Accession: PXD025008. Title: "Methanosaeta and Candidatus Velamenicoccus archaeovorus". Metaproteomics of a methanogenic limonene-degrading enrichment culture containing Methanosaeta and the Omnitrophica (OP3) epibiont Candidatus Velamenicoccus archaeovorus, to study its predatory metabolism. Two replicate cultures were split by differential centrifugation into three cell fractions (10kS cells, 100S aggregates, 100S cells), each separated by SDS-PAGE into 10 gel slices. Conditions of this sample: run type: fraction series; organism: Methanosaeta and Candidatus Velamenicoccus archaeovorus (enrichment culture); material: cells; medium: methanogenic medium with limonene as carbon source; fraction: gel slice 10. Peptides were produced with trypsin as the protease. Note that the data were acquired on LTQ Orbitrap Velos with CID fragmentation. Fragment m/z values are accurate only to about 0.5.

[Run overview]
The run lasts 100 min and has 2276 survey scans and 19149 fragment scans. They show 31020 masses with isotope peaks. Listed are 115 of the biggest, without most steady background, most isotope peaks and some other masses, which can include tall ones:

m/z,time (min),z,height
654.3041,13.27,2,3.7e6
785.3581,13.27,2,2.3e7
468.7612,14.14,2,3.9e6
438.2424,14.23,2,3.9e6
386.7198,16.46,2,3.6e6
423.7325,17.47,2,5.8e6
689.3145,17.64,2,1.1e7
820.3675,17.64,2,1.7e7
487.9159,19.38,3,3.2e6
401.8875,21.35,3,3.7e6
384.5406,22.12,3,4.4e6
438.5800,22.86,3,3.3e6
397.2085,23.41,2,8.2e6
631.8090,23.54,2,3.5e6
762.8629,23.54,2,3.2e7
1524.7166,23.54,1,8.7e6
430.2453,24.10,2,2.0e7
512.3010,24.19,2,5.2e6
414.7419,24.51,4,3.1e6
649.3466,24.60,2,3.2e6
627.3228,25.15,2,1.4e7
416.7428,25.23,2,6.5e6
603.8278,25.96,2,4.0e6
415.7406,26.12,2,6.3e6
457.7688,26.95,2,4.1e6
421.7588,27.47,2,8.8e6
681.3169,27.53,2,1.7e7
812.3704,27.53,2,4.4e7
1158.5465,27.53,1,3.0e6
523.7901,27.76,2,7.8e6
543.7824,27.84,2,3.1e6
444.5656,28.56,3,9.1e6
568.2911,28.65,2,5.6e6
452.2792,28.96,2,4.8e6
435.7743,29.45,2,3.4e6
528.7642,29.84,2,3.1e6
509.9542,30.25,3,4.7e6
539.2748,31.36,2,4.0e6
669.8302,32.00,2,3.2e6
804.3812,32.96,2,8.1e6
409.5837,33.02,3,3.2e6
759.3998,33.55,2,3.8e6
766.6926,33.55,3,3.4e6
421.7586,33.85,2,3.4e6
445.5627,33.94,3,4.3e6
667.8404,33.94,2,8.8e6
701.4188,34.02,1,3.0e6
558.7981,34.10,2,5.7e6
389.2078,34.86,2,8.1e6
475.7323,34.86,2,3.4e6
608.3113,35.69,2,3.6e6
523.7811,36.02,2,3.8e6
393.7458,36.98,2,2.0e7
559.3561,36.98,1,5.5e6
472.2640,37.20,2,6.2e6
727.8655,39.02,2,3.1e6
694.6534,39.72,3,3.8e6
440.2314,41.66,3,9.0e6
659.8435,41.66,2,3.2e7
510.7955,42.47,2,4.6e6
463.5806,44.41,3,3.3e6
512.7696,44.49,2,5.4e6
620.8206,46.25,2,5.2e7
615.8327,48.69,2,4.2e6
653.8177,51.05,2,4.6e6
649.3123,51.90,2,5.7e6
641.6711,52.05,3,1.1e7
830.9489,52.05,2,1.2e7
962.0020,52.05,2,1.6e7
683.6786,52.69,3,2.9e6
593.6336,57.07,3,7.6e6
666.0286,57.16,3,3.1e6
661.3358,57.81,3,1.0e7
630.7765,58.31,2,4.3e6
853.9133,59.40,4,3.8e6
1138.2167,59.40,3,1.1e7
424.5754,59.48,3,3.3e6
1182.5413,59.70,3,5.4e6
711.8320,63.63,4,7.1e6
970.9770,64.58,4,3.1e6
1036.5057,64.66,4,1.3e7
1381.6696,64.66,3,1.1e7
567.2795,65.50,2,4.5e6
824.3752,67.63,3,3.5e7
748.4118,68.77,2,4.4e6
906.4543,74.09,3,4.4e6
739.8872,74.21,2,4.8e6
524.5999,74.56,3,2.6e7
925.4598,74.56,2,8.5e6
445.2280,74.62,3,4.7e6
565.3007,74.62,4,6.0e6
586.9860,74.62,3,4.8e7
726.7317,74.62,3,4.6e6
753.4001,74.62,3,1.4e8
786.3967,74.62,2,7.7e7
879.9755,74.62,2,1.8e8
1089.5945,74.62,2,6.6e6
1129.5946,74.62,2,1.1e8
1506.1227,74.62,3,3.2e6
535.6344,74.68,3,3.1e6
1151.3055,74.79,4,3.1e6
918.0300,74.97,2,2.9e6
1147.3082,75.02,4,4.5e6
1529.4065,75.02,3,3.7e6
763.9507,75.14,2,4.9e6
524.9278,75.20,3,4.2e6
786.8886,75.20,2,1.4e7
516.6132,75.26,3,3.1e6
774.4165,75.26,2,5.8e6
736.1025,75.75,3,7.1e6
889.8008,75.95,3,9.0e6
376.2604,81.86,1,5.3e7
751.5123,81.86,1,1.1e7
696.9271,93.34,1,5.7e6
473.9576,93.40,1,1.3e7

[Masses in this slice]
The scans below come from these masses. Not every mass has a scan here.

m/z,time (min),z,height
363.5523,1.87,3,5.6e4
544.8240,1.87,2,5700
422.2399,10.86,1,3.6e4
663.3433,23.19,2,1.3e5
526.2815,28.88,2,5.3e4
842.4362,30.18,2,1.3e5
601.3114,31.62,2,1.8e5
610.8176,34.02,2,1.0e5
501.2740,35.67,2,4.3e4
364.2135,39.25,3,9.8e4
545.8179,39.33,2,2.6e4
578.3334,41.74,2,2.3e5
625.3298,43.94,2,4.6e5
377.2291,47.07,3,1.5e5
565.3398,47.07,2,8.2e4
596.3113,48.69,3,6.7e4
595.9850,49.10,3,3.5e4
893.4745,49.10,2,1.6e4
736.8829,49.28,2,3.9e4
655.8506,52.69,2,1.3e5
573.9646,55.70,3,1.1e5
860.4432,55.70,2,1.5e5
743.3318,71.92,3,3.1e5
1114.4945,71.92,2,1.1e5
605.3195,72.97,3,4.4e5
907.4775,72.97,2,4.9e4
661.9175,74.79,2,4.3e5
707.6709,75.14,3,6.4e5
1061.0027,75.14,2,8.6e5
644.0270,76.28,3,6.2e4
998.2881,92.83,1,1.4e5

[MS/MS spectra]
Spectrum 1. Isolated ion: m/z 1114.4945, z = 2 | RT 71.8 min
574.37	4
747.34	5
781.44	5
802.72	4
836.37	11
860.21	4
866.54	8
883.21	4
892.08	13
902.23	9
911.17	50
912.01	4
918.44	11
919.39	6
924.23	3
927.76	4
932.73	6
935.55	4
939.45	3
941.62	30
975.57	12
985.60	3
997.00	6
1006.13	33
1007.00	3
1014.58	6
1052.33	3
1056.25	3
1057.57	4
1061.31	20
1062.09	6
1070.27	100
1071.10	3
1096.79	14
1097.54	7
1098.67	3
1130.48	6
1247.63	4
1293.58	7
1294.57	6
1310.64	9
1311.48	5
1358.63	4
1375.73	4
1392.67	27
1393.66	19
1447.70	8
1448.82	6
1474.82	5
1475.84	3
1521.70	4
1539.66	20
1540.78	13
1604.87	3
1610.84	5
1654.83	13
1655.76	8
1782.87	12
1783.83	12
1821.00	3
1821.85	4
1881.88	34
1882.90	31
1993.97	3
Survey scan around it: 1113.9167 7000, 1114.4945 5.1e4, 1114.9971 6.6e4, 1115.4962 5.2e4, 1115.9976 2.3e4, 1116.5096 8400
Top hit: DYEPLYHPDYVFDQVEQA
Chance of being right: 99%
Ions assigned:
  574.37 y5+
  781.44 b6+
  836.37 y7+
  892.08 b14++
  902.23 y15-H2O++
  911.17 y15++
  918.44 b7+
  919.39 b7+ M+1
  935.55 y8+
  941.62 b15++
  975.57 y16++
  1006.13 b16++
  1070.27 b17++
  1130.48 b9+
  1310.64 y11+
  1311.48 y11+ M+1
  1392.67 b11+
  1393.66 b11+ M+1
  1447.70 y12+
  1448.82 y12+ M+1
  1521.70 b12-H2O+
  1539.66 b12+
  1540.78 b12+ M+1
  1610.84 y13+
  1654.83 b13+
  1655.76 b13+ M+1
  1782.87 b14+
  1783.83 b14+ M+1
  1821.00 y15+
  1821.85 y15+ M+1
  1881.88 b15+
  1882.90 b15+ M+1
  1993.97 b16-NH3+

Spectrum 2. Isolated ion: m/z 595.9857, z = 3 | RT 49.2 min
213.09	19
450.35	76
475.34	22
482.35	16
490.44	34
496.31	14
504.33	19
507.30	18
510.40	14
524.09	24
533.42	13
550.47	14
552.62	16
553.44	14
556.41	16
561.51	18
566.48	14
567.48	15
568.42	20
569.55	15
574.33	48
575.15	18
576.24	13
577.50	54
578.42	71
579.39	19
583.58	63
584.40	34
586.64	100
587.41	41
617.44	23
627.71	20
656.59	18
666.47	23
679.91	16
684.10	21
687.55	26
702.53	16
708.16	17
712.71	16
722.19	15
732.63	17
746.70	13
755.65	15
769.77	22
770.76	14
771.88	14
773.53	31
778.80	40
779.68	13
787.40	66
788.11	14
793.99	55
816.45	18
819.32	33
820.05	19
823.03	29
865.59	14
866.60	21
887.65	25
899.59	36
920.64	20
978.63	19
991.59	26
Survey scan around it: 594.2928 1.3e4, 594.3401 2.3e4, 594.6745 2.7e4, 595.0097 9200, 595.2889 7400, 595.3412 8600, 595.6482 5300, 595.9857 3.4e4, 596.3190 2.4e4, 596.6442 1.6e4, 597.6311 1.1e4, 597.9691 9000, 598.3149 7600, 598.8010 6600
Top hit: VIMSTGLANPDLVEQAK
Chance of being right: 99%
Ions assigned:
  450.35 y8++
  475.34 y4+
  504.33 a5+
  507.30 y9++
  550.47 b11++
  556.41 y5-H2O+
  574.33 y5+
  575.15 y5+ M+1
  656.59 b13++
  687.55 y6+
  702.53 b7+
  722.19 y14++
  773.53 b8+
  787.40 y15++
  887.65 b9+
  899.59 y8+

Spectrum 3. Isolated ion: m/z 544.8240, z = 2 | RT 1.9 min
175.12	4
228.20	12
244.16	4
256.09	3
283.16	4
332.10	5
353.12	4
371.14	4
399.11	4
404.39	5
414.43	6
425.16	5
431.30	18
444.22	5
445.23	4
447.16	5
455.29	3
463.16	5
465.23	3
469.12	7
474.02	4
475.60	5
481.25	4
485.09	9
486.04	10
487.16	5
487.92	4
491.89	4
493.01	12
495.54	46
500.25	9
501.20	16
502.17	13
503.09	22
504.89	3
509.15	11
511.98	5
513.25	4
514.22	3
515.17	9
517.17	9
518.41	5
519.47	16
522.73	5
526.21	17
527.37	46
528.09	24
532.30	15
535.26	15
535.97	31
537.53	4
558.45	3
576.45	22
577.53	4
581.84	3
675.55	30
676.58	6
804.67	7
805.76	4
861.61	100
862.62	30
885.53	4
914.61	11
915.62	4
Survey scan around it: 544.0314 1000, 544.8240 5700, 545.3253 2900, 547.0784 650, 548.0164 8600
Top hit: VKGEVTATKR
Chance of being right: 99%
Ions assigned:
  175.12 y1+
  228.20 b2+
  404.39 y3+
  414.43 b4+
  431.30 y8++
  495.54 y9++
  535.97 parent-H2O++
  558.45 y5-H2O+
  576.45 y5+
  577.53 y5+ M+1
  675.55 y6+
  676.58 y6+ M+1
  804.67 y7+
  805.76 y7+ M+1
  861.61 y8+
  862.62 y8+ M+1
  914.61 b9+
  915.62 b9+ M+1

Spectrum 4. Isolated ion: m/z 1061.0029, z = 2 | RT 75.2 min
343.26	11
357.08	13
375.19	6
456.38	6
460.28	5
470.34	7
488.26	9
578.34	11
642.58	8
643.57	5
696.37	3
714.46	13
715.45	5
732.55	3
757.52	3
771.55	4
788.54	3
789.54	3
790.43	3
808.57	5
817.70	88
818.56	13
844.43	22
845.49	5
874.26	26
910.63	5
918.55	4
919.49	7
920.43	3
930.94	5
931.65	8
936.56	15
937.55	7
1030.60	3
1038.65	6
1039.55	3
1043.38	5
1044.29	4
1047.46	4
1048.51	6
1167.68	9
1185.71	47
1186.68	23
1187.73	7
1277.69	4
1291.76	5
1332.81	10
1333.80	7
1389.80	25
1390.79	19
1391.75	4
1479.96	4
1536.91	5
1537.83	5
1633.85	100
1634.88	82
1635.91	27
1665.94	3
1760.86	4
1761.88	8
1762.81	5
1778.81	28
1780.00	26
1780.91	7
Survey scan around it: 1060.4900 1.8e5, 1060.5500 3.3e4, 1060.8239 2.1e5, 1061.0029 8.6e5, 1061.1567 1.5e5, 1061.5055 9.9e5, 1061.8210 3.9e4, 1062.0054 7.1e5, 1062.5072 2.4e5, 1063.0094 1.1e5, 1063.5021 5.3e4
Top hit: EMNLPFGFEPDSDWLPVK
Chance of being right: 99%
Ions assigned:
  343.26 y3+
  357.08 b3-H2O+
  375.19 b3+
  456.38 y4+
  460.28 a4+
  470.34 b4-H2O+
  488.26 b4+
  642.58 y5+
  714.46 b6-H2O+
  732.55 b6+
  757.52 y6+
  771.55 b7-H2O+
  789.54 b7+
  808.57 y14-H2O++
  817.70 y14++
  844.43 y7+
  845.49 y7+ M+1
  874.26 y15++
  918.55 b8-H2O+
  919.49 b8-NH3+
  920.43 b8-NH3+ M+1
  936.56 b8+
  937.55 b8+ M+1
  1038.65 y9-H2O+
  1047.46 b9-H2O+
  1048.51 b9-NH3+
  1167.68 y10-H2O+
  1185.71 y10+
  1186.68 y10+ M+1
  1277.69 b11+
  1332.81 y11+
  1333.80 y11+ M+1
  1389.80 y12+
  1390.79 y12+ M+1
  1536.91 y13+
  1537.83 y13+ M+1
  1633.85 y14+
  1634.88 y14+ M+1
  1760.86 b15-H2O+
  1761.88 b15-NH3+
  1762.81 b15-NH3+ M+1
  1778.81 b15+
  1780.00 b15+ M+1

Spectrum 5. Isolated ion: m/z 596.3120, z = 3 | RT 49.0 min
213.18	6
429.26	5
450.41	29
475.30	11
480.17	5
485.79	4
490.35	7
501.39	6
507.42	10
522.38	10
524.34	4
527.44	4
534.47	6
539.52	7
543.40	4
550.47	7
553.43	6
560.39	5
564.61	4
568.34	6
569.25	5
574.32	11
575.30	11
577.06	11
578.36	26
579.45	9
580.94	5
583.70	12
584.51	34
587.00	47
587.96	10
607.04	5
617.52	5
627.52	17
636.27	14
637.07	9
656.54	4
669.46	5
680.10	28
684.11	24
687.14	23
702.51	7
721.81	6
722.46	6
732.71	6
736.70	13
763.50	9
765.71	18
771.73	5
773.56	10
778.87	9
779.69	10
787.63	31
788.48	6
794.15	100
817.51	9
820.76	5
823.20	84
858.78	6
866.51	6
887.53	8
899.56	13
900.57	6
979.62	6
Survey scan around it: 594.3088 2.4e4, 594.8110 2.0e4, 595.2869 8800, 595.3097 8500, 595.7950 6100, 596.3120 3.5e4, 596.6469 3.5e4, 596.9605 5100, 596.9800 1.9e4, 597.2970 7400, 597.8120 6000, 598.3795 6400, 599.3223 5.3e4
Compared with scan 2, the neutral mass is about 0.98 Da heavier. Recurring here: that scan's b7+, b8+, y4+, y5+, y8+, y8++, y14++ and y15++.
Top hit: VIMSTGLAN(deam)PDLVEQAK
Chance of being right: 90%
Ions assigned:
  213.18 b2+
  450.41 y8++
  475.30 y4+
  543.40 y10++
  574.32 y5+
  669.46 y6-H2O+
  702.51 b7+
  722.46 y14++
  773.56 b8+
  787.63 y15++
  899.56 y8+
  900.57 y8+ M+1

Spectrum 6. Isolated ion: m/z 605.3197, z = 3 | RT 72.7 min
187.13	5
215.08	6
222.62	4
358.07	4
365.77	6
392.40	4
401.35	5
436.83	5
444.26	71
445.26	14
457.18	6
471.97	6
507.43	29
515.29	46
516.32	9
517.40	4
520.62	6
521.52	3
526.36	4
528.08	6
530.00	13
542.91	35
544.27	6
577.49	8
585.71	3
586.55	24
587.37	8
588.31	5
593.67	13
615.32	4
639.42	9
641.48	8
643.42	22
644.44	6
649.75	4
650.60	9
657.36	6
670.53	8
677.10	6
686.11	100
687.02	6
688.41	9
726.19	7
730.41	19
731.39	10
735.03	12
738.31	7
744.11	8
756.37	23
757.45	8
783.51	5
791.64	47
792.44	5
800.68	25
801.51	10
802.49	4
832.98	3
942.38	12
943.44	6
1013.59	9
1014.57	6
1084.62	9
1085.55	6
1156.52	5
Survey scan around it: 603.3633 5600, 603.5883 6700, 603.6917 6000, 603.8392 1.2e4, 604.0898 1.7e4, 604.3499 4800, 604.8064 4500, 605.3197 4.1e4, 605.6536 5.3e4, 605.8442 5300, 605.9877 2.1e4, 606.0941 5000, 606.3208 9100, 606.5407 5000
Top hit: TLLEEAVWAASQAPTAR
Chance of being right: 99%
Ions assigned:
  187.13 a2+
  215.08 b2+
  222.62 y4++
  365.77 y7++
  401.35 y8++
  436.83 y9++
  444.26 y4+
  445.26 y4+ M+1
  457.18 b4+
  471.97 b8++
  507.43 b9++
  515.29 y5+
  516.32 y5+ M+1
  530.00 y10++
  542.91 b10++
  577.49 b11-H2O++
  586.55 b11++
  639.42 b6-H2O+
  641.48 b12-H2O++
  643.42 y6+
  644.44 y6+ M+1
  650.60 b12++
  657.36 b6+
  686.11 b13++
  730.41 y7+
  731.39 y7+ M+1
  744.11 y14++
  756.37 b7+
  757.45 b7+ M+1
  791.64 y15-H2O++
  800.68 y15++
  942.38 b8+
  943.44 b8+ M+1
  1013.59 b9+
  1014.57 b9+ M+1
  1084.62 b10+
  1085.55 b10+ M+1

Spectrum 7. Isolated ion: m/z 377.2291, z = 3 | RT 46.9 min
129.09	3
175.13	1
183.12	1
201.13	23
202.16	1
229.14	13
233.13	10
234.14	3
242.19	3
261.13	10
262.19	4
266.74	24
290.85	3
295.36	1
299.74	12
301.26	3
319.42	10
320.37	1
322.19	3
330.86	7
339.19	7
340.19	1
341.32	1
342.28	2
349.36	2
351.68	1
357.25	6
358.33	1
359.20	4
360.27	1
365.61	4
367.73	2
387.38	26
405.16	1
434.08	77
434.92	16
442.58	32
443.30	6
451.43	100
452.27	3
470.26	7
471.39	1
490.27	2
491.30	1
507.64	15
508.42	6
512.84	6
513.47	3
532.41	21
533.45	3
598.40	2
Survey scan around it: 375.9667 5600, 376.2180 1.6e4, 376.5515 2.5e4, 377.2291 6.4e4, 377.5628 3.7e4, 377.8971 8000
Top hit: DLQIKPIFR
Chance of being right: 99%
Ions assigned:
  201.13 a2+
  229.14 b2+
  266.74 y4++
  299.74 b5++
  322.19 y2+
  330.86 y5++
  357.25 b3+
  358.33 b3+ M+1
  387.38 y6++
  451.43 y7++
  470.26 b4+
  471.39 b4+ M+1
  507.64 y8++
  532.41 y4+
  533.45 y4+ M+1
  598.40 b5+

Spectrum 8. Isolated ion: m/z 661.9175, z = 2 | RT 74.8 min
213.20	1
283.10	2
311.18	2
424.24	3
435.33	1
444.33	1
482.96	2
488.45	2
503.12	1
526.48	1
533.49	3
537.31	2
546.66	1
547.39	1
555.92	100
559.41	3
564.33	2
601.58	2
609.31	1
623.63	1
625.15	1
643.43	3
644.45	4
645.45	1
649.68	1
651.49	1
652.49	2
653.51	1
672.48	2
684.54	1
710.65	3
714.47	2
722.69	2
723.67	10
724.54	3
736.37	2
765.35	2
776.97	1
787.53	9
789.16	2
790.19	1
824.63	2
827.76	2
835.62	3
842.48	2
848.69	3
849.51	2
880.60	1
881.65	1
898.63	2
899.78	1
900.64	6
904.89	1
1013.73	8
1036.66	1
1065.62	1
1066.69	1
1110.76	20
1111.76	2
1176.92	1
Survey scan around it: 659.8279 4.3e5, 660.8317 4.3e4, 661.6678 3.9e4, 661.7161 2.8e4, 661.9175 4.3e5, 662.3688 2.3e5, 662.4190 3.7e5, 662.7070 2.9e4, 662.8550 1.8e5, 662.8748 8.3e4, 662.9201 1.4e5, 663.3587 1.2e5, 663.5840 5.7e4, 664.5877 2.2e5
Top hit: LVPDALLIDIIK
Chance of being right: 99%
Ions assigned:
  488.45 y4+
  555.92 y10++
  835.62 b8+
  1013.73 y9+
  1110.76 y10+
  1111.76 y10+ M+1

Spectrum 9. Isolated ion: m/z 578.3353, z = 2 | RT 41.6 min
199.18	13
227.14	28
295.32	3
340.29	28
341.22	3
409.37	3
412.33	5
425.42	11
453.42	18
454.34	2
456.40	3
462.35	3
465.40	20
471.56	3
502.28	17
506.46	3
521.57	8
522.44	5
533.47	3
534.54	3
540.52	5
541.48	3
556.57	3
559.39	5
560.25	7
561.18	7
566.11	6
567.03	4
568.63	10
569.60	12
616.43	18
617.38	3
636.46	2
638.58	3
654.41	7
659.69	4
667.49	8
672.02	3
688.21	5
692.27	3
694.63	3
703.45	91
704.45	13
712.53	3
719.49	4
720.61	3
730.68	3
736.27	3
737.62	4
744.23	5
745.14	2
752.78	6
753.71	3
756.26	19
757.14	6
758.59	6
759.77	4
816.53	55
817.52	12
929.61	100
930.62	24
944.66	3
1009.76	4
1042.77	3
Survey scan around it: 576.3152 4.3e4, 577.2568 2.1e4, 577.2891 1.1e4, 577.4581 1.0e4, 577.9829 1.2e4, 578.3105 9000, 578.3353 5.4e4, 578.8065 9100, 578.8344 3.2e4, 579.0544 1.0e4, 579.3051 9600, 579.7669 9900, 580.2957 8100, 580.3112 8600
Top hit: ILLISNPEEK
Chance of being right: 99%
Ions assigned:
  199.18 a2+
  227.14 b2+
  340.29 b3+
  425.42 a4+
  453.42 b4+
  454.34 b4+ M+1
  465.40 y8++
  502.28 y4+
  540.52 b5+
  569.60 parent-H2O++
  616.43 y5+
  617.38 y5+ M+1
  636.46 b6-H2O+
  654.41 b6+
  703.45 y6+
  704.45 y6+ M+1
  816.53 y7+
  817.52 y7+ M+1
  929.61 y8+
  930.62 y8+ M+1
  1009.76 b9+
  1042.77 y9+

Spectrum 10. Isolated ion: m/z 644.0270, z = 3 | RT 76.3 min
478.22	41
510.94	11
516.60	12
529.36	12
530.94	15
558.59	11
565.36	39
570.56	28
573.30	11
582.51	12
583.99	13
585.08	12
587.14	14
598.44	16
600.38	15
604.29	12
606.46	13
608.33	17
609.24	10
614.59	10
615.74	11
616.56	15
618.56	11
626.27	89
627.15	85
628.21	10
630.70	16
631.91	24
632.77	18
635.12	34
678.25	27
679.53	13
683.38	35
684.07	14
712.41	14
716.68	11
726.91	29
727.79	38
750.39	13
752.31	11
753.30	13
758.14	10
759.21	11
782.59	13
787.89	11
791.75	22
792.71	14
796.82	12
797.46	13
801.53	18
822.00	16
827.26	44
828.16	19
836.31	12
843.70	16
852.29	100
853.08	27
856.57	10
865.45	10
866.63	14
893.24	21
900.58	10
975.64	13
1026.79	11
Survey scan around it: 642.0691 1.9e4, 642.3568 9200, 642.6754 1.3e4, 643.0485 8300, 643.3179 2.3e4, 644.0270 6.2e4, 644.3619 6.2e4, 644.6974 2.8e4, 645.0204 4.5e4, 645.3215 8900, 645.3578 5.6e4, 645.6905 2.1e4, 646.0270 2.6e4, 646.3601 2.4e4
Top hit: NITSAQQLVALILSEAMK
Chance of being right: 99%
Ions assigned:
  478.22 y4+
  565.36 y5+
  570.56 b11++
  678.25 y6+
  683.38 b13++
  726.91 b14++
  758.14 y14++
  801.53 y15++
  827.26 b16++
  852.29 y16++
  856.57 b8+
  975.64 y9+

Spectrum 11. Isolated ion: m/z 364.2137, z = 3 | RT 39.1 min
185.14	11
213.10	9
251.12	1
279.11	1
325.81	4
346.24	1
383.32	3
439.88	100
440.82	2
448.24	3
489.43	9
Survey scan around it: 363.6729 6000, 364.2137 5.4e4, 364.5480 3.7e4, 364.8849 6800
Top hit: LVIDFEAKR
Chance of being right: 99%
Ions assigned:
  213.10 b2+
  383.32 y6++
  439.88 y7++
  489.43 y8++

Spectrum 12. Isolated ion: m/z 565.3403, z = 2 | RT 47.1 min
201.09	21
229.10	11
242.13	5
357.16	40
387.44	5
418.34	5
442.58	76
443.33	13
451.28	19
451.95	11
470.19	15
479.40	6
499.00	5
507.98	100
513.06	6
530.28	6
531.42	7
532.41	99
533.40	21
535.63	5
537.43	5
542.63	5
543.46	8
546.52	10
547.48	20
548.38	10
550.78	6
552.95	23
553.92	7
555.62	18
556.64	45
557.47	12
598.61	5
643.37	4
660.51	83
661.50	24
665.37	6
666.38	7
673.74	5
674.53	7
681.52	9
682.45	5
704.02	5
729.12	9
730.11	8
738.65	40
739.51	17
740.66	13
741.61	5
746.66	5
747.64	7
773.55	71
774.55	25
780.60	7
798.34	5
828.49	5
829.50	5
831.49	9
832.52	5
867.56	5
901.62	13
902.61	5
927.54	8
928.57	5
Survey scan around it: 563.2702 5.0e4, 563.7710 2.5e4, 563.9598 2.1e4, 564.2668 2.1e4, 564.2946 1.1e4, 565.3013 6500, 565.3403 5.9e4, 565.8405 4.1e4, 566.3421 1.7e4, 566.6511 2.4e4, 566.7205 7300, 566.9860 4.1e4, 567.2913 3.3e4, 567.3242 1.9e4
The same neutral mass as scan 7, in a different charge state and at about the same time. Shared peaks include that scan's b2+, b3+, b4+, y4+, y6++, y7++ and y8++.
Top hit: DLQIKPIFR
Chance of being right: 98%
Ions assigned:
  201.09 a2+
  229.10 b2+
  357.16 b3+
  387.44 y6++
  418.34 y3-NH3+
  451.28 y7++
  470.19 b4+
  507.98 y8++
  532.41 y4+
  533.40 y4+ M+1
  556.64 parent-H2O++
  643.37 y5-NH3+
  660.51 y5+
  661.50 y5+ M+1
  773.55 y6+
  774.55 y6+ M+1
  901.62 y7+
  902.61 y7+ M+1

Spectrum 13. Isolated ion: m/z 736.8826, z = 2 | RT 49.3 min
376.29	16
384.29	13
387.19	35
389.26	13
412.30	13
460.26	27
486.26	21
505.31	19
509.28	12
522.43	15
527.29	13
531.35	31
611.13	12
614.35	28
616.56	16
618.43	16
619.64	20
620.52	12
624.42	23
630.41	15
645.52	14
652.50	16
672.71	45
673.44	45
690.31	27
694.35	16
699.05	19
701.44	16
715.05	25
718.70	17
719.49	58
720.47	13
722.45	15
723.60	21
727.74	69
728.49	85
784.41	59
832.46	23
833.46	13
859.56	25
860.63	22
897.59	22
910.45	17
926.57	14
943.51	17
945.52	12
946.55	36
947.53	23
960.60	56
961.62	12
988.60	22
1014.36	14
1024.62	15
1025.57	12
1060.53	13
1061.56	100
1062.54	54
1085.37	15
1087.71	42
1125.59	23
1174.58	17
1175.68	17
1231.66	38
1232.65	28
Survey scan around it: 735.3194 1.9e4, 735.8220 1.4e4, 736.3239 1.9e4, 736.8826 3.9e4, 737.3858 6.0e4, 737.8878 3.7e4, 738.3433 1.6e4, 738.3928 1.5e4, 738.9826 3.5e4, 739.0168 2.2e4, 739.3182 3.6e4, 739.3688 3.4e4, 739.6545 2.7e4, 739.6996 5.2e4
Top hit: AGIGLDNVDIEAASK
Chance of being right: 99%
Ions assigned:
  376.29 y4+
  384.29 a5+
  412.30 b5+
  505.31 y5+
  509.28 b6-H2O+
  527.29 b6+
  531.35 y10++
  616.56 y12++
  618.43 y6+
  624.42 b7-NH3+
  672.71 y13++
  701.44 y14++
  722.45 b8-H2O+
  727.74 parent-H2O++
  832.46 y8+
  833.46 y8+ M+1
  946.55 y9+
  947.53 y9+ M+1
  1061.56 y10+
  1062.54 y10+ M+1
  1174.58 y11+
  1231.66 y12+
  1232.65 y12+ M+1

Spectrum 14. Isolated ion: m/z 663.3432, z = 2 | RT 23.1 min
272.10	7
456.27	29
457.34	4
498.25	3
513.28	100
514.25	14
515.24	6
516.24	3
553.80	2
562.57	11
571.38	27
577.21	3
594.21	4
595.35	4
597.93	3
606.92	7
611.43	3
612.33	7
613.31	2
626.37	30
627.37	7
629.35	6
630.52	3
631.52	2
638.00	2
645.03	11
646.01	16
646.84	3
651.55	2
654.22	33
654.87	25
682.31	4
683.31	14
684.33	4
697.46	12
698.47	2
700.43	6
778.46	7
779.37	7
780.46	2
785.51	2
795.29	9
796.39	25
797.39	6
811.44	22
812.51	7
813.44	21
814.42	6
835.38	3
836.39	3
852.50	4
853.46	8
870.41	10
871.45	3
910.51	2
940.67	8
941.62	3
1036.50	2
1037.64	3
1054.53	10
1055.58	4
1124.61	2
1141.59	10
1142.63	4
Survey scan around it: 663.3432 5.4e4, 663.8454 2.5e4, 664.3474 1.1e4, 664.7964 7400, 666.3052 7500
Top hit: LASNENALGPSPR
Chance of being right: 99%
Ions assigned:
  456.27 y4+
  457.34 y4+ M+1
  498.25 b5-NH3+
  513.28 y5+
  514.25 y5+ M+1
  515.24 b5+
  571.38 y11++
  606.92 y12++
  612.33 b6-NH3+
  613.31 b6-NH3+ M+1
  626.37 y6+
  627.37 y6+ M+1
  629.35 b6+
  654.22 parent-H2O++
  682.31 b7-H2O+
  683.31 b7-NH3+
  684.33 b7-NH3+ M+1
  697.46 y7+
  698.47 y7+ M+1
  700.43 b7+
  796.39 b8-NH3+
  797.39 b8-NH3+ M+1
  811.44 y8+
  812.51 y8+ M+1
  813.44 b8+
  814.42 b8+ M+1
  852.50 b9-H2O+
  853.46 b9-NH3+
  870.41 b9+
  871.45 b9+ M+1
  1054.53 y10+ or b11+
  1124.61 y11-NH3+
  1141.59 y11+
  1142.63 y11+ M+1

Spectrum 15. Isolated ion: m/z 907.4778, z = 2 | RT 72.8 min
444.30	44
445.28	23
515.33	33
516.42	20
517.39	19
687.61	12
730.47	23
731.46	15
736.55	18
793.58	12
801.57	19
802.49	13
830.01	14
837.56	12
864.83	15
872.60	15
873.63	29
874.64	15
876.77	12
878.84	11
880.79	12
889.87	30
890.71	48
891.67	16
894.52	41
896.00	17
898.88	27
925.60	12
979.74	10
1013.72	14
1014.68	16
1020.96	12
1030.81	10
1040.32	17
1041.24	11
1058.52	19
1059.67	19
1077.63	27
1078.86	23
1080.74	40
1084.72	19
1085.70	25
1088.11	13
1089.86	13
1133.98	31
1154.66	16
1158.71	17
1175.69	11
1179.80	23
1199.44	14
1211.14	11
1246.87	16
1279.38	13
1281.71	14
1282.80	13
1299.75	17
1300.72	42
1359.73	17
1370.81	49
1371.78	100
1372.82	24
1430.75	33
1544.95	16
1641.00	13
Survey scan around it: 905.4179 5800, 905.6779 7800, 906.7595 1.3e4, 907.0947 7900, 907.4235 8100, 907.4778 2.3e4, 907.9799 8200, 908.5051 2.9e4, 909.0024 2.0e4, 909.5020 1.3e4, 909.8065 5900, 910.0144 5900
The same neutral mass as scan 6, at another charge and at about the same time. The peaks in common include that scan's b9+, b10+, y4+, y5+ and y7+.
Top hit: TLLEEAVWAASQAPTAR
Chance of being right: 90%
Ions assigned:
  444.30 y4+
  515.33 y5+
  730.47 y7+
  801.57 y8+
  872.60 y9+
  1013.72 b9+
  1058.52 y10+
  1084.72 b10+
  1281.71 b12-H2O+
  1282.80 b12-H2O+ M+1
  1299.75 b12+
  1370.81 b13+

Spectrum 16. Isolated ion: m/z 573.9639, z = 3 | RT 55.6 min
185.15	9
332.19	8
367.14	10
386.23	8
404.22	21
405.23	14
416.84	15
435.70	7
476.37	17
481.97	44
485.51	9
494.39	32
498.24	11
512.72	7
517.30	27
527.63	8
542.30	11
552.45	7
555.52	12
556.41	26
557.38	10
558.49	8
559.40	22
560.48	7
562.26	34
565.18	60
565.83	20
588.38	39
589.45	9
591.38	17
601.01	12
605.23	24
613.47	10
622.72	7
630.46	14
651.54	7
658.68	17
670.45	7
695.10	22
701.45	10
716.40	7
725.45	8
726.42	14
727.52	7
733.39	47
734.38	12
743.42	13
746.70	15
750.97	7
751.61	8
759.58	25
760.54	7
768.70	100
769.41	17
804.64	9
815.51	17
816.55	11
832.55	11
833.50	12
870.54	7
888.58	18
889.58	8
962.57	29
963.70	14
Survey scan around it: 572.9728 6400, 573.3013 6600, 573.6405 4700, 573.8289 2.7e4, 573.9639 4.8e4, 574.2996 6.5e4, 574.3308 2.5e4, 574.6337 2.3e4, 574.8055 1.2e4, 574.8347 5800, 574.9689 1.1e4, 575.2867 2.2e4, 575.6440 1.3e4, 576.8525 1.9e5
Top hit: ALFSTAPSLVQEAEEK
Chance of being right: 99%
Ions assigned:
  185.15 b2+
  332.19 b3+
  405.23 y3+
  416.84 y7++
  435.70 b9-H2O++
  476.37 y4+
  485.51 b10-H2O++
  494.39 b10++
  565.18 y10++
  591.38 b6+
  601.01 y11++
  605.23 y5+
  651.54 y12++
  658.68 b13++
  670.45 b7-H2O+
  695.10 y13++
  716.40 y6-NH3+
  733.39 y6+
  734.38 y6+ M+1
  759.58 y14-H2O++
  768.70 y14++
  832.55 y7+
  870.54 b9-H2O+
  888.58 b9+
  889.58 b9+ M+1

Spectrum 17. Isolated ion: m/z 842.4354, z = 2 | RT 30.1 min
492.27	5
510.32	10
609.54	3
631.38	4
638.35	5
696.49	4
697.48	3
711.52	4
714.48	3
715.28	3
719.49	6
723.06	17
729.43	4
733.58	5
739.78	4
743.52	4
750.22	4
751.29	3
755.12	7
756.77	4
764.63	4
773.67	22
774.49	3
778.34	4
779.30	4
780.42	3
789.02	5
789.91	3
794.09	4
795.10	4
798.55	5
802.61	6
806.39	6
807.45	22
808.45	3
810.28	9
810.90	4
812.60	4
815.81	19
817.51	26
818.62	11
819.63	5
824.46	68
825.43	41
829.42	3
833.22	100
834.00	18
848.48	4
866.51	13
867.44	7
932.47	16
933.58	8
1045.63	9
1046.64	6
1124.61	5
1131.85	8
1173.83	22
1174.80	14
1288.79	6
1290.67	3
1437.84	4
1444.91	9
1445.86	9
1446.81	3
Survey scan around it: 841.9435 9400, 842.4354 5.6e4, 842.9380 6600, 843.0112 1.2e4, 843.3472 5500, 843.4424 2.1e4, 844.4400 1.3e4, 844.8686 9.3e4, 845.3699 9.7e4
Top hit: HTGVDKLDSVQTIGGR selected as M+1
Chance of being right: 80%
Alternative assignments: something else (confidence 20%)
Ions assigned:
  492.27 b5-H2O+
  510.32 b5+
  631.38 y6+
  638.35 b6+
  723.06 y14++
  733.58 b7-H2O+
  773.67 y15++
  817.51 y8+
  818.62 y8+ M+1
  833.22 parent-H2O++
  848.48 b8-H2O+
  866.51 b8+
  867.44 b8+ M+1
  932.47 y9+
  933.58 y9+ M+1
  1045.63 y10+
  1046.64 y10+ M+1
  1173.83 y11+
  1174.80 y11+ M+1
  1288.79 y12+
  1444.91 y14+
  1445.86 y14+ M+1

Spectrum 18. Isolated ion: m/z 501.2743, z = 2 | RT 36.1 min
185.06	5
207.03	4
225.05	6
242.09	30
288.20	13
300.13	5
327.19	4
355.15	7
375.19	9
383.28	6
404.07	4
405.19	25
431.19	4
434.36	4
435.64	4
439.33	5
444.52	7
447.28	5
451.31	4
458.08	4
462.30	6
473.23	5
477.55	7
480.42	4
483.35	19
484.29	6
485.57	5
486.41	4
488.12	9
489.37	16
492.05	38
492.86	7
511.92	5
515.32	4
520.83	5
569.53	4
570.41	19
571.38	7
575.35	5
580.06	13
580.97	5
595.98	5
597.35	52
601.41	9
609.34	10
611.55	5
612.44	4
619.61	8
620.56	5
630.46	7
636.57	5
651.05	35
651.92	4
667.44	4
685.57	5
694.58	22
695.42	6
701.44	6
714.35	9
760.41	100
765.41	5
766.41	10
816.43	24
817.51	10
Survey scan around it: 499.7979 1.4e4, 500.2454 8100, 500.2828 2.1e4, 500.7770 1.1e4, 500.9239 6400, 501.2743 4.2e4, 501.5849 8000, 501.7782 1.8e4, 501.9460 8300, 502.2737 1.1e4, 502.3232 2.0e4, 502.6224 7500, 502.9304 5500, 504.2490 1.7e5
Top hit: IQYPPDIR
Chance of being right: 60%
Alternative assignments: something else (confidence 40%)
Ions assigned:
  225.05 b2-NH3+
  242.09 b2+
  288.20 y2+
  405.19 b3+
  483.35 y4-NH3+
  492.05 parent-H2O++
  597.35 y5+
  714.35 b6+
  760.41 y6+

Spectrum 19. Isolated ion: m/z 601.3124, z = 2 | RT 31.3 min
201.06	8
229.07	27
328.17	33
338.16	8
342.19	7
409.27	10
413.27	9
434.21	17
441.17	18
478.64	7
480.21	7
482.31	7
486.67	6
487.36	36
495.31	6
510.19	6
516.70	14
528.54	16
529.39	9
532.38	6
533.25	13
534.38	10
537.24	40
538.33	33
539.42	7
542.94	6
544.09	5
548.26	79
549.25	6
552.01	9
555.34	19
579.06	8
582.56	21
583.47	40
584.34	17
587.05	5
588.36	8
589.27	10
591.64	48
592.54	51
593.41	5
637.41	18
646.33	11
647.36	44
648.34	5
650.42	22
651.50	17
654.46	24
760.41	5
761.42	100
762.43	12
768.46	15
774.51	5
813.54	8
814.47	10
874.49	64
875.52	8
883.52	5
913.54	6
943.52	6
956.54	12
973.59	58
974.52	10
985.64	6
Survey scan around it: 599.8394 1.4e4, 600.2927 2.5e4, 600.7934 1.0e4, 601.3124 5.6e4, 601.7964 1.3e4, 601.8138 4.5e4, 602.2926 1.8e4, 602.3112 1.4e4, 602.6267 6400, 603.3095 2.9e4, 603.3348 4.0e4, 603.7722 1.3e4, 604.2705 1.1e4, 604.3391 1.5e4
Top hit: VEVLNVNN(deam)GSR
Chance of being right: 98%
Ions assigned:
  201.06 a2+
  229.07 b2+
  328.17 b3+
  413.27 a4+
  434.21 y4+
  441.17 b4+
  487.36 y9++
  537.24 b5-H2O+
  548.26 y5+
  549.25 y5+ M+1
  552.01 y10++
  555.34 b5+
  592.54 parent-H2O++
  637.41 b6-NH3+
  647.36 y6+
  648.34 y6+ M+1
  654.46 b6+
  761.42 y7+
  762.43 y7+ M+1
  768.46 b7+
  874.49 y8+
  875.52 y8+ M+1
  883.52 b8+
  956.54 y9-NH3+
  973.59 y9+
  974.52 y9+ M+1

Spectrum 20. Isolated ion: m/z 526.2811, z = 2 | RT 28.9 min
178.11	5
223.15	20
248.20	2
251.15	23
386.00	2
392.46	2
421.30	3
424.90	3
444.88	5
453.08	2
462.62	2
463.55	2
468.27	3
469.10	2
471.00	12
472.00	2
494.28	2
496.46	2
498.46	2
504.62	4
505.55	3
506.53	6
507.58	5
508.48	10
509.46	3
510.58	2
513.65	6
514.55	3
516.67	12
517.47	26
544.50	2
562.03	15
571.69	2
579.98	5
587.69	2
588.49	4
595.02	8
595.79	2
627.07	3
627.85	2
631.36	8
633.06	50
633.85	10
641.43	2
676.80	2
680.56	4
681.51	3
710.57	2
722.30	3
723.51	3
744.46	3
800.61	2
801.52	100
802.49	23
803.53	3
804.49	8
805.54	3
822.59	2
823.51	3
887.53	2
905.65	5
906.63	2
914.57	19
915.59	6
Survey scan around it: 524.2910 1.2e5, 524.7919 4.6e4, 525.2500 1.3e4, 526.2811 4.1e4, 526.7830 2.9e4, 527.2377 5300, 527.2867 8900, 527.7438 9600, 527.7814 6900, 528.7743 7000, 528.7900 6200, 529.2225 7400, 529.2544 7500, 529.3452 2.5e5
Top hit: HIGIYGYTK
Chance of being right: 99%
Ions assigned:
  223.15 a2+
  248.20 y2+
  251.15 b2+
  421.30 b4+
  468.27 y4+
  517.47 parent-H2O++
  631.36 y5+
  641.43 b6+
  744.46 y6+
  801.52 y7+
  802.49 y7+ M+1
  804.49 b7+
  805.54 b7+ M+1
  887.53 b8-H2O+
  905.65 b8+
  906.63 b8+ M+1
  914.57 y8+
  915.59 y8+ M+1

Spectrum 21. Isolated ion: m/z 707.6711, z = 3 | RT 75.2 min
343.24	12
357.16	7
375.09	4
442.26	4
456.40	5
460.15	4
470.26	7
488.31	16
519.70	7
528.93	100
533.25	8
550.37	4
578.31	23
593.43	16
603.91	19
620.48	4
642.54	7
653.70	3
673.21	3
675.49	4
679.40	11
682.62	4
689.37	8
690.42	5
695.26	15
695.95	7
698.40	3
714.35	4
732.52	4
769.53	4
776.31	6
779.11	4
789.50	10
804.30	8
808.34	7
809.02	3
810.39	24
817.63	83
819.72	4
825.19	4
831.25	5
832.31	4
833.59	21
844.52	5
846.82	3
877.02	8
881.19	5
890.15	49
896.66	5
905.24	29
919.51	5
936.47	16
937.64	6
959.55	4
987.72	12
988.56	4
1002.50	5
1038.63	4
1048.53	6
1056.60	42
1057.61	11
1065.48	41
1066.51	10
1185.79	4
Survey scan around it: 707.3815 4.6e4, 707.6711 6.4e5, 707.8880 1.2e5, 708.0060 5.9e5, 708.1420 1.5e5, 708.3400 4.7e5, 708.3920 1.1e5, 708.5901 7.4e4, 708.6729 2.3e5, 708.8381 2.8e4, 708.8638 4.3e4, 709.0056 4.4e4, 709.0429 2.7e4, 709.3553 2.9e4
The same neutral mass as scan 4, in a different charge state and at about the same time. The peaks in common include that scan's b6+, b7+, b8+, y3+, y4+, y5+, y7+ and y14++.
Top hit: EMNLPFGFEPDSDWLPVK
Chance of being right: 99%
Ions assigned:
  343.24 y3+
  357.16 b3-H2O+
  375.09 b3+
  456.40 y4+
  470.26 b4-H2O+
  488.31 b4+
  528.93 y9++
  533.25 b9++
  593.43 y10++
  642.54 y5+
  695.26 y12++
  714.35 b6-H2O+
  732.52 b6+
  789.50 b7+
  817.63 y14++
  833.59 b14++
  844.52 y7+
  890.15 b15++
  919.51 b8-NH3+
  936.47 b8+
  937.64 b8+ M+1
  959.55 y8+
  987.72 y17-H2O++ or b17++
  1048.53 b9-NH3+
  1056.60 y9+
  1057.61 y9+ M+1
  1065.48 b9+
  1066.51 b9+ M+1

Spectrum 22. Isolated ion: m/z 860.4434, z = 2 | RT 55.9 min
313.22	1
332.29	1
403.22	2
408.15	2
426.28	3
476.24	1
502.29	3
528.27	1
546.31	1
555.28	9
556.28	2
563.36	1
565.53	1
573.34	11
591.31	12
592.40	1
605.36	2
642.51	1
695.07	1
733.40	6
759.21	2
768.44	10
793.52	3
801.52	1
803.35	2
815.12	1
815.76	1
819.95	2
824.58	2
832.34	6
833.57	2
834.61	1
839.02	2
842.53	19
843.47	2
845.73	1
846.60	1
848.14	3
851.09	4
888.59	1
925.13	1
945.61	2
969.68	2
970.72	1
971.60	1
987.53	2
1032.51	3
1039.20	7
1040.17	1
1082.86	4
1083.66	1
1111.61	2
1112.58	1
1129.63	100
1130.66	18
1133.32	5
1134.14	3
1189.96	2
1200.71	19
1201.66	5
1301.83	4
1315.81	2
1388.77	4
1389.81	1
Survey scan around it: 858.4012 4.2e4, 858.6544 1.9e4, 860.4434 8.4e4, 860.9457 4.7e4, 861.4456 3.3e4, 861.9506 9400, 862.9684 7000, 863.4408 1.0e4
Same neutral mass as scan 16, in a different charge state and at about the same time. The peaks in common include that scan's b6+, y6+, y7+ and y14++.
Top hit: ALFSTAPSLVQEAEEK
Chance of being right: 99%
Ions assigned:
  502.29 b5-H2O+
  573.34 b6-H2O+
  591.31 b6+
  592.40 b6+ M+1
  733.40 y6+
  768.44 y14++
  832.34 y7+
  1032.51 y9+
  1129.63 y10+
  1130.66 y10+ M+1
  1200.71 y11+
  1201.66 y11+ M+1
  1301.83 y12+
  1388.77 y13+
  1389.81 y13+ M+1

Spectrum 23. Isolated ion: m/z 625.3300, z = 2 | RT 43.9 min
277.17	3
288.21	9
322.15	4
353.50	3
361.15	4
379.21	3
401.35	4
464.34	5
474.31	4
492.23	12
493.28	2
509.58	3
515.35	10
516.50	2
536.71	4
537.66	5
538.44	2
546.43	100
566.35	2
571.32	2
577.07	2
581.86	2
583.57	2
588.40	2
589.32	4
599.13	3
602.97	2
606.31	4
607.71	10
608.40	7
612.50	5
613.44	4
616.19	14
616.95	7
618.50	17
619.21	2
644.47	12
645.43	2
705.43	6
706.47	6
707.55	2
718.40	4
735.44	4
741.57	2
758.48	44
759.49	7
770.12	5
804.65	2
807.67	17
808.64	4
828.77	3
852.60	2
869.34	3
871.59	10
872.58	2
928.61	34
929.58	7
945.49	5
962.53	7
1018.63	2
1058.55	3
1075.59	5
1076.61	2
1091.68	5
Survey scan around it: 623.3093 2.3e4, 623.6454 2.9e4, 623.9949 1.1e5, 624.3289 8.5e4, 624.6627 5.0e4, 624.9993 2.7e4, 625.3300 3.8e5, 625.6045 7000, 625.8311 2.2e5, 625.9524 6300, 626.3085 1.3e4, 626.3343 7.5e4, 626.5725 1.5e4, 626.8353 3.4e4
Top hit: SAYGLNENILR
Chance of being right: 99%
Ions assigned:
  288.21 y2+
  322.15 b3+
  361.15 b4-H2O+
  379.21 b4+
  401.35 y3+
  464.34 a5+
  474.31 b5-H2O+
  492.23 b5+
  493.28 b5+ M+1
  515.35 y4+
  516.50 y4+ M+1
  546.43 y9++
  581.86 y10++
  589.32 b6-NH3+
  606.31 b6+
  616.19 parent-H2O++
  644.47 y5+
  645.43 y5+ M+1
  718.40 b7-NH3+
  735.44 b7+
  758.48 y6+
  759.49 y6+ M+1
  871.59 y7+
  872.58 y7+ M+1
  928.61 y8+
  929.58 y8+ M+1
  945.49 b9-NH3+
  962.53 b9+
  1058.55 b10-NH3+
  1075.59 b10+
  1076.61 b10+ M+1
  1091.68 y9+

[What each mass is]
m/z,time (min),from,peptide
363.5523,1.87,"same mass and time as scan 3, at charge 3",VKGEVTATKR
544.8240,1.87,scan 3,VKGEVTATKR
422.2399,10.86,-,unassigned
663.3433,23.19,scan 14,LASNENALGPSPR
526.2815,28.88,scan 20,HIGIYGYTK
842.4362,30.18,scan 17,HTGVDKLDSVQTIGGR selected as M+1 (uncertain)
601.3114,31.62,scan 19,VEVLNVNN(deam)GSR
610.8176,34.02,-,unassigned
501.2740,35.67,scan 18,IQYPPDIR (uncertain)
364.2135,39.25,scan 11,LVIDFEAKR
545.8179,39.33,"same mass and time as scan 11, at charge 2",LVIDFEAKR
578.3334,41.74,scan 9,ILLISNPEEK
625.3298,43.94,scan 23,SAYGLNENILR
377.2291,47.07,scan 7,DLQIKPIFR
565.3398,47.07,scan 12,DLQIKPIFR
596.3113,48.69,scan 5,VIMSTGLAN(deam)PDLVEQAK
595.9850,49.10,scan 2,VIMSTGLANPDLVEQAK
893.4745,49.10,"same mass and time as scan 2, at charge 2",VIMSTGLANPDLVEQAK
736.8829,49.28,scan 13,AGIGLDNVDIEAASK
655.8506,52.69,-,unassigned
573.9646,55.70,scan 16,ALFSTAPSLVQEAEEK
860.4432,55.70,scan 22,ALFSTAPSLVQEAEEK
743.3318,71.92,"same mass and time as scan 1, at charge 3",DYEPLYHPDYVFDQVEQA
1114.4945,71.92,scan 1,DYEPLYHPDYVFDQVEQA
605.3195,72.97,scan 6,TLLEEAVWAASQAPTAR
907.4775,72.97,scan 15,TLLEEAVWAASQAPTAR
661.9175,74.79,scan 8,LVPDALLIDIIK
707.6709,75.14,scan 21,EMNLPFGFEPDSDWLPVK
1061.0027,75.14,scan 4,EMNLPFGFEPDSDWLPVK
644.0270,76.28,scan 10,NITSAQQLVALILSEAMK
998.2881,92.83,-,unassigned